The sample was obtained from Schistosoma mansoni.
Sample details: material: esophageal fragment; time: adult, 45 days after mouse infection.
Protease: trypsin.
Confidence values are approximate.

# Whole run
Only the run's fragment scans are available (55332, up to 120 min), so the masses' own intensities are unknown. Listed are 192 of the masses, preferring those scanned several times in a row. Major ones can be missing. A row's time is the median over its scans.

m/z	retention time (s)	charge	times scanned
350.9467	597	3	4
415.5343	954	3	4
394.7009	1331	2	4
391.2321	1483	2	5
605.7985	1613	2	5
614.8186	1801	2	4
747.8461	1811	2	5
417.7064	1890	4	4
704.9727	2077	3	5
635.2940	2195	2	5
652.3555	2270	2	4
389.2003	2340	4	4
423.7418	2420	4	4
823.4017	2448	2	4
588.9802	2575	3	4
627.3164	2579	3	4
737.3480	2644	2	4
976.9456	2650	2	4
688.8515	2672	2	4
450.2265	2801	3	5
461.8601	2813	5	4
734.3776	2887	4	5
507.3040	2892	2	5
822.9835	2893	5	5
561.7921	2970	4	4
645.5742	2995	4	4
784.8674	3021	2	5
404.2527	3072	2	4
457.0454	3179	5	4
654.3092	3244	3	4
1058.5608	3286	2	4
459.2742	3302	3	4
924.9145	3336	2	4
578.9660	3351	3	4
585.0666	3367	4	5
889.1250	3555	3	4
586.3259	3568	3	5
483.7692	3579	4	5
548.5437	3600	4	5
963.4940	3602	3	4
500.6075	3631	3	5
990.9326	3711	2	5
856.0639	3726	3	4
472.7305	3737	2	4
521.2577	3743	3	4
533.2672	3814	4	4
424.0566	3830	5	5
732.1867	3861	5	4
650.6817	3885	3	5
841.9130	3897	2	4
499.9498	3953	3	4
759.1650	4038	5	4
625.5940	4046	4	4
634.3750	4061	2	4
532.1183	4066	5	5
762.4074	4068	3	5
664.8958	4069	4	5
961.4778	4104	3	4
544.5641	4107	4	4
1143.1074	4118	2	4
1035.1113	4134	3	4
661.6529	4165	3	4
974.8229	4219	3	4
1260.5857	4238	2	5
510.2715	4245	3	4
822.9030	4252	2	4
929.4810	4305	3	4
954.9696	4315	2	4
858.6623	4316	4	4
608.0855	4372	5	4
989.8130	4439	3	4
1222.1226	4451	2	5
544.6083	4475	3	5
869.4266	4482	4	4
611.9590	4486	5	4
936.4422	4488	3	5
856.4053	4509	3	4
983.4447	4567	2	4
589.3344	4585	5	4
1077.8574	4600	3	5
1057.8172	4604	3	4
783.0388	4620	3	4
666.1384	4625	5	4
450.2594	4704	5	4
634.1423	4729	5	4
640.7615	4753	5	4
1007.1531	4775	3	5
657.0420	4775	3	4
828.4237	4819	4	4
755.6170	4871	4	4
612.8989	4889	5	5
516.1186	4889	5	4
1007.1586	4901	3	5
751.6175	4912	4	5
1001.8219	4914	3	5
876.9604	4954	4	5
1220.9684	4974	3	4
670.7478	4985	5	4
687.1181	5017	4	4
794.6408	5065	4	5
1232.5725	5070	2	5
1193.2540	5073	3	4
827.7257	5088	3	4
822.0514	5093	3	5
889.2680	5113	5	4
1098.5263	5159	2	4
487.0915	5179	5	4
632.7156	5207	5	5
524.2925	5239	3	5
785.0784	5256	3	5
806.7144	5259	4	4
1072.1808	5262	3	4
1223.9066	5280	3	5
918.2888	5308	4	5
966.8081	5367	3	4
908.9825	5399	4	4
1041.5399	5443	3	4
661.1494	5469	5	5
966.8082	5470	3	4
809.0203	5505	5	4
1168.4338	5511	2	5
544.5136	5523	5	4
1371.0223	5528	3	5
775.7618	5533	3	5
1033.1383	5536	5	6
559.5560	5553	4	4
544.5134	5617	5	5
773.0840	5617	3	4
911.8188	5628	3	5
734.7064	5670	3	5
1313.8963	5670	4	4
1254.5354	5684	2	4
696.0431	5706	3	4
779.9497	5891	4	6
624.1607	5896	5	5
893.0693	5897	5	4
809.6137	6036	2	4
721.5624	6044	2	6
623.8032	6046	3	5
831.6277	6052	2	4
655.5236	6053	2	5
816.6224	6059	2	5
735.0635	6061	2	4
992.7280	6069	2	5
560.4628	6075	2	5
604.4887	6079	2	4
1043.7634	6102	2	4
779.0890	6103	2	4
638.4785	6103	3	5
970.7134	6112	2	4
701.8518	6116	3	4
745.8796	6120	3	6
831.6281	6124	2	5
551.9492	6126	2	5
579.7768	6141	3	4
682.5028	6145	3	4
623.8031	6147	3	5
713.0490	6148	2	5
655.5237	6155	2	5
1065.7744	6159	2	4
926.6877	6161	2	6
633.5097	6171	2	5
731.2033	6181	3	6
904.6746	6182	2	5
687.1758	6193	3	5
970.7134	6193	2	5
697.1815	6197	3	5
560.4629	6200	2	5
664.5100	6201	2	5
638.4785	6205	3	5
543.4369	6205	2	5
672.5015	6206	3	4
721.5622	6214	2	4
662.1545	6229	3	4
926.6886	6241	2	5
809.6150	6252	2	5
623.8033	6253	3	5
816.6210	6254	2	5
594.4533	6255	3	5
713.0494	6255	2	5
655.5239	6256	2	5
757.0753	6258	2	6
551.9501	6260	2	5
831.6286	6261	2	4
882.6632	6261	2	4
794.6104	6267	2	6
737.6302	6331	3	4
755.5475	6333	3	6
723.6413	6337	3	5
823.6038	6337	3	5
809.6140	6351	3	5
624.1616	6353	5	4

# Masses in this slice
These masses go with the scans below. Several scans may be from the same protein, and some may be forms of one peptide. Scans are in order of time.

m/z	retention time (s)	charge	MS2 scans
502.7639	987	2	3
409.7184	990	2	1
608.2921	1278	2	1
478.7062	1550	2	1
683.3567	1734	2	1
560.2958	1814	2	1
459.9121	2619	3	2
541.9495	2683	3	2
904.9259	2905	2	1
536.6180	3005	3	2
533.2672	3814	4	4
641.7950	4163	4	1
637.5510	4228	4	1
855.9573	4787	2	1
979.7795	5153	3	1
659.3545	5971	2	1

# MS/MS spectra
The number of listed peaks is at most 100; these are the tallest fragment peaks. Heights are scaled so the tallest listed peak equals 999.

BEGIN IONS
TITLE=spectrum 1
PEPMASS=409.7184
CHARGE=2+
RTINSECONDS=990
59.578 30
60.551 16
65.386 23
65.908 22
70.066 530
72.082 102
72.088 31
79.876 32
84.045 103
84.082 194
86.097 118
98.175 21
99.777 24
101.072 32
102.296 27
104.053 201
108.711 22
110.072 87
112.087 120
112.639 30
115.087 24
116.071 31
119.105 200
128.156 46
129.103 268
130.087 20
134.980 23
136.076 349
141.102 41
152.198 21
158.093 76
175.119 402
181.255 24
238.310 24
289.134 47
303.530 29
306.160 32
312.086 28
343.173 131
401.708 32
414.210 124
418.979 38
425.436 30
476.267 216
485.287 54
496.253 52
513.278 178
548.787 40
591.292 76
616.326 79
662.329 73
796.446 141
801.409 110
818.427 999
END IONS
Best candidate: RADAVMR
Est. probability: 0.99
From: EF-hand domain-containing protein (A0A5K4FCA5)
Annotated peaks: [(175.119, "y1"), (306.160, "y2"), (476.267, "y4"), (591.292, "y5"), (662.329, "y6"), (343.173, "b3"), (414.210, "b4"), (513.278, "b5"), (158.093, "y1-17"), (289.134, "y2-17"), (496.253, "b5-17"), (485.287, "a5"), (818.427, "precursor"), (72.082, "immonium V"), (104.053, "immonium M"), (112.087, "immonium R-17")]

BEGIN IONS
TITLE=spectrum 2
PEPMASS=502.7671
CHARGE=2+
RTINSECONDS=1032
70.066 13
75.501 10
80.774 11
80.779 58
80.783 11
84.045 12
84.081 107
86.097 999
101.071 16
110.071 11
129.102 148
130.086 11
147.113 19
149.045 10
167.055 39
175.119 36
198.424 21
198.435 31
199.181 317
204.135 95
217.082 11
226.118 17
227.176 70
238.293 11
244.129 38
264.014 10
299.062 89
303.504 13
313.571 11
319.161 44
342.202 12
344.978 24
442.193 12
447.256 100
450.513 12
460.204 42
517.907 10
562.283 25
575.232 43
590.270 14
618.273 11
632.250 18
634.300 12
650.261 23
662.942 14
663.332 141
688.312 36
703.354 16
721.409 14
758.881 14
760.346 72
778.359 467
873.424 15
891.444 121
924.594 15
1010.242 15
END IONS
Best candidate: ILDTDKDGK
Est. probability: 0.99
From: EF-hand domain-containing protein (A0A5K4FCA5)
Annotated peaks: [(147.113, "y1"), (204.135, "y2"), (319.161, "y3"), (447.256, "y4"), (562.283, "y5"), (663.332, "y6"), (778.359, "y7"), (891.444, "y8"), (227.176, "b2"), (342.202, "b3"), (129.102, "y1-18"), (130.086, "y1-17"), (760.346, "y7-18"), (873.424, "y8-18"), (199.181, "a2"), (217.082, "internal DT"), (244.129, "internal DK"), (460.204, "internal DTDK"), (84.081, "immonium K-17"), (86.097, "immonium L/I")]

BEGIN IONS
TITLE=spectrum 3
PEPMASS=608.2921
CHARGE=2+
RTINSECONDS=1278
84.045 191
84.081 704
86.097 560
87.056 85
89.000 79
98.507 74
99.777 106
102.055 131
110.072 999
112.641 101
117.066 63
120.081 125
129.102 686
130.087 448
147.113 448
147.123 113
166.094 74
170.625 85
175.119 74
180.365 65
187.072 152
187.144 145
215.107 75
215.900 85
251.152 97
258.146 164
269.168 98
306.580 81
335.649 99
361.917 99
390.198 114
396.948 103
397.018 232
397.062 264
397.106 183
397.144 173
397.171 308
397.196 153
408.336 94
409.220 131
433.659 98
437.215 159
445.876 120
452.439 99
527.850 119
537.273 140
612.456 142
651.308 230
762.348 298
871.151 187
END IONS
Best candidate: GELHQNFNEK
Est. probability: 0.99
From: EF-hand domain-containing protein (A0A5K4FCA5)
Annotated peaks: [(147.113, "y1"), (390.198, "y3"), (537.273, "y4"), (651.308, "y5"), (187.072, "b2"), (437.215, "b4"), (129.102, "y1-18"), (130.087, "y1-17"), (258.146, "y2-18"), (762.348, "y6-17"), (409.220, "a4"), (84.045, "immonium E-18"), (84.081, "immonium K-17"), (86.097, "immonium L/I"), (87.056, "immonium N"), (102.055, "immonium E"), (110.072, "immonium H"), (120.081, "immonium F")]

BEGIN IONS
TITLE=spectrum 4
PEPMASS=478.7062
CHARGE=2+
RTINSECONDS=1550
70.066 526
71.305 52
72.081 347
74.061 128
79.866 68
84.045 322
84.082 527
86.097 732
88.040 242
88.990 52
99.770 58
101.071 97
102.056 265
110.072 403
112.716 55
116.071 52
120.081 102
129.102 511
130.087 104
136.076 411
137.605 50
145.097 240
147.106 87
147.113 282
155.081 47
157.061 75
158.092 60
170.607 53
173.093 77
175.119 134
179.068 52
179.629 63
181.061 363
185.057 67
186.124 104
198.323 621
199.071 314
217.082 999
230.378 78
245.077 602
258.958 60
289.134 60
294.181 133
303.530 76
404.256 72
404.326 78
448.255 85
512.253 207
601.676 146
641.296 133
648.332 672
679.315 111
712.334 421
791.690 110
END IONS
Best candidate: DEAEAM[Oxidation]FK
Est. probability: 0.99
From: EF-hand domain-containing protein (A0A5K4FCA5)
Annotated peaks: [(147.113, "y1"), (294.181, "y2"), (512.253, "y4"), (641.296, "y5"), (712.334, "y6"), (245.077, "b2"), (129.102, "y1-18"), (130.087, "y1-17"), (448.255, "y4-64"), (648.332, "y6-64"), (88.040, "a1"), (217.082, "a2"), (84.045, "immonium E-18"), (84.082, "immonium K-17"), (102.056, "immonium E"), (120.081, "immonium F")]

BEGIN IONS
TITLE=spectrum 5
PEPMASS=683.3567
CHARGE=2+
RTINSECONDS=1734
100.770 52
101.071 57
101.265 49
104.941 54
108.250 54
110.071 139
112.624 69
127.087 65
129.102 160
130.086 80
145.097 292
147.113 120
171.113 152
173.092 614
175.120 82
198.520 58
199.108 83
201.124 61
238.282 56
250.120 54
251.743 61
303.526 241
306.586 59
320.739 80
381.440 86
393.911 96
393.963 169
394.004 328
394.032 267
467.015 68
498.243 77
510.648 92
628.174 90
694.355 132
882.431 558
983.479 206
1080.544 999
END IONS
Best candidate: TAIPTSTYQQQK
Est. probability: 0.99
From: RNA-binding protein Luc7-like 2 (G4VSN5)
Annotated peaks: [(147.113, "y1"), (694.355, "y5"), (882.431, "y7"), (983.479, "y8"), (1080.544, "y9"), (173.092, "b2"), (129.102, "y1-18"), (130.086, "y1-17"), (145.097, "a2"), (171.113, "internal PT-28"), (199.108, "internal PT"), (101.071, "immonium Q")]

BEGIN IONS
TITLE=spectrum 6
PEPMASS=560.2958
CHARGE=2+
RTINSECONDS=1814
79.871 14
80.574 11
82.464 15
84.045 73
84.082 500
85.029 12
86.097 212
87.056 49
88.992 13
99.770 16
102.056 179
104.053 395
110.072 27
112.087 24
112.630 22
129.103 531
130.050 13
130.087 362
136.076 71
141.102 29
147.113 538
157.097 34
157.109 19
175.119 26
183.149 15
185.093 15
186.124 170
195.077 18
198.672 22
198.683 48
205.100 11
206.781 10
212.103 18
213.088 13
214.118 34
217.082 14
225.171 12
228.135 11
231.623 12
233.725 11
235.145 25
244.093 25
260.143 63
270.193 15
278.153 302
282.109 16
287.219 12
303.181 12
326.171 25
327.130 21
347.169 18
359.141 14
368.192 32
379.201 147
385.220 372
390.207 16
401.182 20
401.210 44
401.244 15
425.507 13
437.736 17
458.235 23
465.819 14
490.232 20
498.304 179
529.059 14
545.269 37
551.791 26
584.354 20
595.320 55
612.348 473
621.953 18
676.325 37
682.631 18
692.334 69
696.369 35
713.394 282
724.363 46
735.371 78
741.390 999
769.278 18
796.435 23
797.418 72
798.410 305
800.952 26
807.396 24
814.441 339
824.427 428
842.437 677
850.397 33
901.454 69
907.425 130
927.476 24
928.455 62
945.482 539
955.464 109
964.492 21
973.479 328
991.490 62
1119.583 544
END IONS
Best candidate: RLDINETMK
Est. probability: 0.99
From: EF-hand domain-containing protein (A0A5K4FCA5)
Annotated peaks: [(147.113, "y1"), (278.153, "y2"), (379.201, "y3"), (735.371, "y6"), (368.192, "y6^2"), (850.397, "y7"), (270.193, "b2"), (385.220, "b3"), (498.304, "b4"), (612.348, "b5"), (741.390, "b6"), (842.437, "b7"), (973.479, "b8"), (129.103, "y1-18"), (130.087, "y1-17"), (260.143, "y2-18"), (490.232, "y4-18"), (595.320, "b5-17"), (724.363, "b6-17"), (824.427, "b7-18"), (955.464, "b8-18"), (584.354, "a5"), (713.394, "a6"), (814.441, "a7"), (945.482, "a8"), (1119.583, "precursor"), (228.135, "internal IN"), (244.093, "internal NE"), (84.045, "immonium E-18"), (84.082, "immonium K-17"), (86.097, "immonium L/I"), (87.056, "immonium N"), (102.056, "immonium E"), (104.053, "immonium M"), (112.087, "immonium R-17")]

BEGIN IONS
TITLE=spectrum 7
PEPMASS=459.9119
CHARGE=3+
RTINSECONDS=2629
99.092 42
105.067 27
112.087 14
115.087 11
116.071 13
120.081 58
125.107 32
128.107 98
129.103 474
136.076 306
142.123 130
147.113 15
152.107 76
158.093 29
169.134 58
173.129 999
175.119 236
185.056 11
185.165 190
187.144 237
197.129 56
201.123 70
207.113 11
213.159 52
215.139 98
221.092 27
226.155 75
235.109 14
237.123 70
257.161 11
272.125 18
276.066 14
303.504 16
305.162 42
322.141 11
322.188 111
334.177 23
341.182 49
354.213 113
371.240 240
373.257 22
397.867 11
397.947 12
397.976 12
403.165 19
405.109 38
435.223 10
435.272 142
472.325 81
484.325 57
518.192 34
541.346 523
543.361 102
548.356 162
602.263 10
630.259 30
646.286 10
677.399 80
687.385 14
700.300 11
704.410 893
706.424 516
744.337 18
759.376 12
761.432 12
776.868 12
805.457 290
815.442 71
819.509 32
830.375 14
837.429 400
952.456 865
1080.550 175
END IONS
Best candidate: SIPKDC[Carbamidomethyl]ELIFR
Est. probability: 0.99
From: EF-hand domain-containing protein (A0A5K4FCA5)
Annotated peaks: [(175.119, "y1"), (322.188, "y2"), (435.272, "y3"), (548.356, "y4"), (677.399, "y5"), (837.429, "y6"), (952.456, "y7"), (1080.550, "y8"), (201.123, "b2"), (830.375, "b7"), (158.093, "y1-17"), (305.162, "y2-17"), (173.129, "a2"), (341.182, "internal PKD"), (403.165, "internal C[Carbamidomethyl]EL"), (405.109, "internal DC[Carbamidomethyl]E"), (518.192, "internal DC[Carbamidomethyl]EL"), (630.259, "internal PKDC[Carbamidomethyl]E"), (112.087, "immonium R-17"), (120.081, "immonium F")]
Looks chimeric with: VLYAVVVR/2 at m/z 459.79, with b2 213.159, y3 373.257, y4 472.325, y5 543.361, y6 706.424, y7 819.509

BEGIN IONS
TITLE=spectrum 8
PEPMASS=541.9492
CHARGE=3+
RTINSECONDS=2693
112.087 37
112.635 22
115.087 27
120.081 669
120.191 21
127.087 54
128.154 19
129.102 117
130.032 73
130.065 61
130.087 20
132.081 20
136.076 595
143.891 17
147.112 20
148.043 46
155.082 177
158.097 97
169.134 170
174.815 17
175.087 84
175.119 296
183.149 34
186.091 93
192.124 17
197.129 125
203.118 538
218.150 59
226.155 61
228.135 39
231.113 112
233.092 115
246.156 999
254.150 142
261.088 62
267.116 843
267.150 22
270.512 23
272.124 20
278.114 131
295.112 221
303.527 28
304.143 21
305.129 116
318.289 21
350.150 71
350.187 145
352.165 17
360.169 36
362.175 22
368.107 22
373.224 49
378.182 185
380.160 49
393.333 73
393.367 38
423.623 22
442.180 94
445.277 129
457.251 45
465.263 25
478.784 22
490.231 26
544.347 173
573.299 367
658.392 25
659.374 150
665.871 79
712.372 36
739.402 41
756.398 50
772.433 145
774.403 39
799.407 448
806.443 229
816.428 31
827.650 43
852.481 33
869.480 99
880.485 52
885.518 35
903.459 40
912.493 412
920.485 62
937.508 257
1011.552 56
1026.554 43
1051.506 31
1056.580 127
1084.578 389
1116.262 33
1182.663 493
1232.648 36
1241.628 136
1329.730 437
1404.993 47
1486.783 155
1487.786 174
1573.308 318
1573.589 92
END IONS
Best candidate: M[Oxidation]FFGPVISRPTEAR
Est. probability: 0.99
From: EF-hand domain-containing protein (A0A5K4FCA5)
Annotated peaks: [(175.119, "y1"), (246.156, "y2"), (573.299, "y5"), (816.428, "y7"), (465.263, "y8^2"), (1182.663, "y11"), (1329.730, "y12"), (295.112, "b2"), (442.180, "b3"), (712.372, "y6-17"), (799.407, "y7-17"), (912.493, "y8-17"), (1011.552, "y9-17"), (231.113, "b2-64"), (378.182, "b3-64"), (267.116, "a2"), (127.087, "internal GP-28"), (155.082, "internal GP"), (169.134, "internal PV-28"), (197.129, "internal PV"), (254.150, "internal GPV"), (352.165, "internal FFG"), (112.087, "immonium R-17"), (120.081, "immonium F")]

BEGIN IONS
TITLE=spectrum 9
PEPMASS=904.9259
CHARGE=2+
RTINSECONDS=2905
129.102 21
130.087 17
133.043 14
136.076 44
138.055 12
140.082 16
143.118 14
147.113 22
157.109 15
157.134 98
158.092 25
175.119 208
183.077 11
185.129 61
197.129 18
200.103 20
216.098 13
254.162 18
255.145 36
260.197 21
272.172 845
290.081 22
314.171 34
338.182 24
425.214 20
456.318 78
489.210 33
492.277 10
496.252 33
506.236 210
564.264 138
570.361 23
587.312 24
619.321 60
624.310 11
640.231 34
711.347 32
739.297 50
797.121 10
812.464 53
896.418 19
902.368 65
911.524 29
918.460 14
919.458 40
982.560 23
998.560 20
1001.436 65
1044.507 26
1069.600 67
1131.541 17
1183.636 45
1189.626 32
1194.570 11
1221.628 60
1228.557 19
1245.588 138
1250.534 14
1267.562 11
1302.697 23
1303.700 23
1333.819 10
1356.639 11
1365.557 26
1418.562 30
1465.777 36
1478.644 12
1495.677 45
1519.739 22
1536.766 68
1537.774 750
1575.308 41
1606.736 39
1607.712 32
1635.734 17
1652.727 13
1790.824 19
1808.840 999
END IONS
Best candidate: AIEIDNSGYISQASYR and a sodium ion in place of a proton (+21.982 Da), position not fixed by the fragments
Est. probability: 0.90
From: EF-hand domain-containing protein (A0A5K4FCA5)
Annotated peaks: [(175.119, "y1"), (338.182, "y2"), (425.214, "y3"), (496.252, "y4"), (624.310, "y5"), (711.347, "y6"), (1044.507, "y9"), (1131.541, "y10"), (1245.588, "y11"), (1495.677, "y13"), (185.129, "b2"), (314.171, "b3"), (564.264, "b5"), (157.109, "y1-18"), (158.092, "y1-17"), (1228.557, "y11-17"), (1365.557, "y12-17"), (1478.644, "y13-17"), (157.134, "a2"), (896.418, "precursor-17^2"), (1808.840, "precursor"), (136.076, "immonium Y")]

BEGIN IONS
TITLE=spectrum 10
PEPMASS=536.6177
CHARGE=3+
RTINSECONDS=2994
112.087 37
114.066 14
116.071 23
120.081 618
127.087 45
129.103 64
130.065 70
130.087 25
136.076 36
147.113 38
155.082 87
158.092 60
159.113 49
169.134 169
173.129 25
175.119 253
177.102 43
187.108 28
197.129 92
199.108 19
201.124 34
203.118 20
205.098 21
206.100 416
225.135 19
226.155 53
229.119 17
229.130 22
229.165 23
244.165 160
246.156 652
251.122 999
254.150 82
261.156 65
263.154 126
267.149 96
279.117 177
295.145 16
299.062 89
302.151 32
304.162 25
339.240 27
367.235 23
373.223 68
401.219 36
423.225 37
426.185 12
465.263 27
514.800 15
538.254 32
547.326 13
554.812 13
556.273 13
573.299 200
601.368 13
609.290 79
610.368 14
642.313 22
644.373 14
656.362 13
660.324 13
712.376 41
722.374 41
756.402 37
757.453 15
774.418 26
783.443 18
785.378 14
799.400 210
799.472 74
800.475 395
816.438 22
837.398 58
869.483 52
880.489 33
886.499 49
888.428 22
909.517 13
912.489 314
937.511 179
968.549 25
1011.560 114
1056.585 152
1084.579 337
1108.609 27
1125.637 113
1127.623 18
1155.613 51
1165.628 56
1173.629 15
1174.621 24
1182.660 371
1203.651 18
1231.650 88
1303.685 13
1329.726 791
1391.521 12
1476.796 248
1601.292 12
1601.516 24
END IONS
Compared with scan 8, the neutral mass is about 15.99 Da lighter. Recurring here: scan 8's y1, y2, y5, y7, y8^2, y11 and y12. Moved by the same mass: scan 8's b2 to 279.117, b3 to 426.185.
Best candidate: MFFGPVISRPTEAR
Est. probability: 0.99
From: EF-hand domain-containing protein (A0A5K4FCA5)
Annotated peaks: [(175.119, "y1"), (246.156, "y2"), (573.299, "y5"), (816.438, "y7"), (465.263, "y8^2"), (514.800, "y9^2"), (1125.637, "y10"), (1182.660, "y11"), (1329.726, "y12"), (1476.796, "y13"), (279.117, "b2"), (426.185, "b3"), (158.092, "y1-17"), (229.130, "y2-17"), (556.273, "y5-17"), (712.376, "y6-17"), (799.400, "y7-17"), (912.489, "y8-17"), (1011.560, "y9-17"), (1108.609, "y10-17"), (554.812, "y10-17^2"), (1165.628, "y11-17"), (656.362, "y12-18^2"), (251.122, "a2"), (127.087, "internal GP-28"), (155.082, "internal GP"), (169.134, "internal PV-28"), (173.129, "internal IS-28"), (177.102, "internal FG-28"), (197.129, "internal PV"), (199.108, "internal PT"), (201.124, "internal IS"), (205.098, "internal FG"), (254.150, "internal GPV"), (267.149, "internal FF-28"), (295.145, "internal FF"), (302.151, "internal FGP"), (367.235, "internal GPVI"), (401.219, "internal FGPV"), (112.087, "immonium R-17"), (120.081, "immonium F")]

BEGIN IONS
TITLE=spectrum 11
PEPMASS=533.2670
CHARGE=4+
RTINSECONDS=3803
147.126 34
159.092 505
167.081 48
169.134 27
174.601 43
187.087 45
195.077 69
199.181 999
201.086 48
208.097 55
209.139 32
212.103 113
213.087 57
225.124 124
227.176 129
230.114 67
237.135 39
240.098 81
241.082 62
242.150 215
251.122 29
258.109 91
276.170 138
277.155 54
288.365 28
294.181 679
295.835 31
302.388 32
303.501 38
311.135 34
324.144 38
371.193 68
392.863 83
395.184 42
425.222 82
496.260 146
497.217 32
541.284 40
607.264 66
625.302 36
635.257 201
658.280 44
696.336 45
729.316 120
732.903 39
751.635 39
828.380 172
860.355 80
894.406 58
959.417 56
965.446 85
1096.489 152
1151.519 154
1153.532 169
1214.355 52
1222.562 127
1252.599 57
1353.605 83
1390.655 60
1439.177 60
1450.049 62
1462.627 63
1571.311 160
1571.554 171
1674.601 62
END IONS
Best candidate: ILQEAWHVGRDEAEAMFK
Est. probability: 0.99
From: EF-hand domain-containing protein (A0A5K4FCA5)
Annotated peaks: [(294.181, "y2"), (425.222, "y3"), (496.260, "y4"), (625.302, "y5"), (696.336, "y6"), (1153.532, "y10"), (1252.599, "y11"), (227.176, "b2"), (276.170, "y2-18"), (277.155, "y2-17"), (199.181, "a2"), (201.086, "internal EA"), (209.139, "internal HV-28"), (230.114, "internal QE-28"), (237.135, "internal HV"), (240.098, "internal QE-18"), (242.150, "internal LQ"), (258.109, "internal QE"), (324.144, "internal WH"), (371.193, "internal LQE"), (395.184, "internal AWH"), (159.092, "immonium W")]

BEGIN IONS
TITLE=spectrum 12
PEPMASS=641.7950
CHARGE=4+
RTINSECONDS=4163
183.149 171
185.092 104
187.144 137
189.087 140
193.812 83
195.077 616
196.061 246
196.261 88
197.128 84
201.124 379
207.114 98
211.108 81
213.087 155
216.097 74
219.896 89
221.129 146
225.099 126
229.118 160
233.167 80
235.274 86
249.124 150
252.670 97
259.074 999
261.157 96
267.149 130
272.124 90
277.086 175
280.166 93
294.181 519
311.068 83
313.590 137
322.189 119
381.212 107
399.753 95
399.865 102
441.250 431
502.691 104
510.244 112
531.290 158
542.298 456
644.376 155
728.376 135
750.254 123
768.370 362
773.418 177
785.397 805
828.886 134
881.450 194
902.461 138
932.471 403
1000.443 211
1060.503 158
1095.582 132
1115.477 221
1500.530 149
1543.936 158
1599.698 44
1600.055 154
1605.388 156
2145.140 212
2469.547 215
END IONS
Best candidate: EM[Oxidation]IN[Deamidated]GEYRHEIDQFGWTFFK
Est. probability: 0.85
From: EF-hand domain-containing protein (A0A5K4FCA5)
Annotated peaks: [(294.181, "y2"), (441.250, "y3"), (221.129, "y3^2"), (542.298, "y4"), (728.376, "y5"), (785.397, "y6"), (932.471, "y7"), (277.086, "b2"), (768.370, "y6-17"), (213.087, "b2-64"), (259.074, "b2-18")]

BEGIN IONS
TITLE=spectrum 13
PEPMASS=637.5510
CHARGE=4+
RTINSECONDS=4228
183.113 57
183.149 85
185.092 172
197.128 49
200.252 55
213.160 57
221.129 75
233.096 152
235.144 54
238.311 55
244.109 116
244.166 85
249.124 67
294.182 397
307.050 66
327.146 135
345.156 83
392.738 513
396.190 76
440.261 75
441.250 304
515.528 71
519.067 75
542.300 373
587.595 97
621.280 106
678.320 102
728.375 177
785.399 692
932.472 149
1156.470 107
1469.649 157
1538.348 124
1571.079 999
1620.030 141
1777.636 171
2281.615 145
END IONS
Relative to scan 12, this peptide measures about 16.98 Da lighter. Recurring here: that scan's y2, y3, y3^2, y4, y5, y6 and y7.
Best candidate: EMINGEYRHEIDQFGWTFFK
Est. probability: 0.90
From: EF-hand domain-containing protein (A0A5K4FCA5)
Annotated peaks: [(294.182, "y2"), (441.250, "y3"), (221.129, "y3^2"), (542.300, "y4"), (728.375, "y5"), (785.399, "y6"), (932.472, "y7"), (1469.649, "b12-18"), (233.096, "a2"), (244.109, "internal GW"), (249.124, "internal TF"), (327.146, "internal GWT-18"), (345.156, "internal GWT"), (396.190, "internal TFF")]

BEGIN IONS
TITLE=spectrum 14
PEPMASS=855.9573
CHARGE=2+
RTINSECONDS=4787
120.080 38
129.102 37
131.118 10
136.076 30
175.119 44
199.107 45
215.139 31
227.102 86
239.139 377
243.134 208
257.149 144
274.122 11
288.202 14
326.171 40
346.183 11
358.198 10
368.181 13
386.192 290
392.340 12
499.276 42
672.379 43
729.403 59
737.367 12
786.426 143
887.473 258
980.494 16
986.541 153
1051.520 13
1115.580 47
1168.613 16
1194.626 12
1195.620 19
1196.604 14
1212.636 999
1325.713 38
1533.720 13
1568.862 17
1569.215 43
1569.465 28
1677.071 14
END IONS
Best candidate: [Acetyl]-TIELPEVTGGPTWIR
Est. probability: 0.99
From: EF-hand domain-containing protein (A0A5K4FCA5)
Annotated peaks: [(175.119, "y1"), (288.202, "y2"), (672.379, "y5"), (729.403, "y6"), (786.426, "y7"), (887.473, "y8"), (986.541, "y9"), (1115.580, "y10"), (1212.636, "y11"), (1325.713, "y12"), (257.149, "b2"), (386.192, "b3"), (499.276, "b4"), (1194.626, "y11-18"), (1195.620, "y11-17"), (239.139, "b2-18"), (368.181, "b3-18"), (358.198, "a3"), (199.107, "internal PT"), (215.139, "internal IE-28"), (227.102, "internal PE"), (243.134, "internal IE"), (326.171, "internal PEV")]

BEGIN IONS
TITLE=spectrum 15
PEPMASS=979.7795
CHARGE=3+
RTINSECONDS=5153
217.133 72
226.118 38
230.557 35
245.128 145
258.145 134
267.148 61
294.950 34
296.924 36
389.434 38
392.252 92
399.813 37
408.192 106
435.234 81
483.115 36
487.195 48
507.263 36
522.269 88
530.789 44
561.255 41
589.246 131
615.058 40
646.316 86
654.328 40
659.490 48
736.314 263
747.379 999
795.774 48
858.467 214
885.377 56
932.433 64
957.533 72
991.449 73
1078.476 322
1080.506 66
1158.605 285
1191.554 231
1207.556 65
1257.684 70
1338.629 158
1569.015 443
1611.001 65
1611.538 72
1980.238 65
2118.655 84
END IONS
Best candidate: [Carbamidomethyl]-ISSDEFLTAWNDYFLSEDPQSPYR
Est. probability: 0.40
From: EF-hand domain-containing protein (A0A5K4FCA5), if the peptide is right
Annotated peaks: [(435.234, "y3"), (522.269, "y4"), (747.379, "y6"), (991.449, "y8"), (1078.476, "y9"), (1191.554, "y10"), (1338.629, "y11"), (258.145, "b2"), (589.246, "b5"), (736.314, "b6"), (1207.556, "b10"), (932.433, "b8-18"), (226.118, "internal PQ"), (487.195, "internal AWND")]

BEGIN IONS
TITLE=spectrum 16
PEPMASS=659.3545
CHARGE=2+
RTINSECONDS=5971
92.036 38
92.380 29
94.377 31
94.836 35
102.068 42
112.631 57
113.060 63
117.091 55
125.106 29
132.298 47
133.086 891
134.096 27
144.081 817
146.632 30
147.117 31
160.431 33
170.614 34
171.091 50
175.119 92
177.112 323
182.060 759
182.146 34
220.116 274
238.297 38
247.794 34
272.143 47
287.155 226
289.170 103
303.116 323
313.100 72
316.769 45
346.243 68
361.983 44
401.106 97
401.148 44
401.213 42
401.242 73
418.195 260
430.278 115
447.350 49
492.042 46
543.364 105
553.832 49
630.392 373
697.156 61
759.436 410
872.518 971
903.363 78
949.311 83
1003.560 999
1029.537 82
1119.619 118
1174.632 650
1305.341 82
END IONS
Best candidate: no peptide assigned

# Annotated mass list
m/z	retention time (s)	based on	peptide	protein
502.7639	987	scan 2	ILDTDKDGK	EF-hand domain-containing protein (A0A5K4FCA5)
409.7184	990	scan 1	RADAVMR	EF-hand domain-containing protein (A0A5K4FCA5)
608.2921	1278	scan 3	GELHQNFNEK	EF-hand domain-containing protein (A0A5K4FCA5)
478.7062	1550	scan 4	DEAEAM[Oxidation]FK	EF-hand domain-containing protein (A0A5K4FCA5)
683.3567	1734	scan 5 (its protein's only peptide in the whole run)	TAIPTSTYQQQK	RNA-binding protein Luc7-like 2 (G4VSN5) (rests on one peptide)
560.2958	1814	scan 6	RLDINETMK	EF-hand domain-containing protein (A0A5K4FCA5)
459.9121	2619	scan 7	SIPKDC[Carbamidomethyl]ELIFR	EF-hand domain-containing protein (A0A5K4FCA5)
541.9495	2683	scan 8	M[Oxidation]FFGPVISRPTEAR	EF-hand domain-containing protein (A0A5K4FCA5)
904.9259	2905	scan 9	AIEIDNSGYISQASYR + a sodium ion in place of a proton (+21.982 Da) (site open)	EF-hand domain-containing protein (A0A5K4FCA5)
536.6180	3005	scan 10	MFFGPVISRPTEAR	EF-hand domain-containing protein (A0A5K4FCA5)
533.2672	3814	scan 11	ILQEAWHVGRDEAEAMFK	EF-hand domain-containing protein (A0A5K4FCA5)
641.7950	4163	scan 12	EM[Oxidation]IN[Deamidated]GEYRHEIDQFGWTFFK	EF-hand domain-containing protein (A0A5K4FCA5)
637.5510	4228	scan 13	EMINGEYRHEIDQFGWTFFK	EF-hand domain-containing protein (A0A5K4FCA5)
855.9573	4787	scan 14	[Acetyl]-TIELPEVTGGPTWIR	EF-hand domain-containing protein (A0A5K4FCA5)
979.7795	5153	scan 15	[Carbamidomethyl]-ISSDEFLTAWNDYFLSEDPQSPYR (only a guess)	EF-hand domain-containing protein (A0A5K4FCA5), if the peptide is right
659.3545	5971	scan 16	unlabelled	-

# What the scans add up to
- Scans 1, 2, 3, 4, 6, 7, 8, 9, 10, 11, 12, 13 and 14: 11 peptides of EF-hand domain-containing protein (A0A5K4FCA5). These scans cover residues 2-16, 101-110, 141-151, 216-224, 247-253, 286-348 and 373-386 of its 386 residues. Scan 15 may belong here too.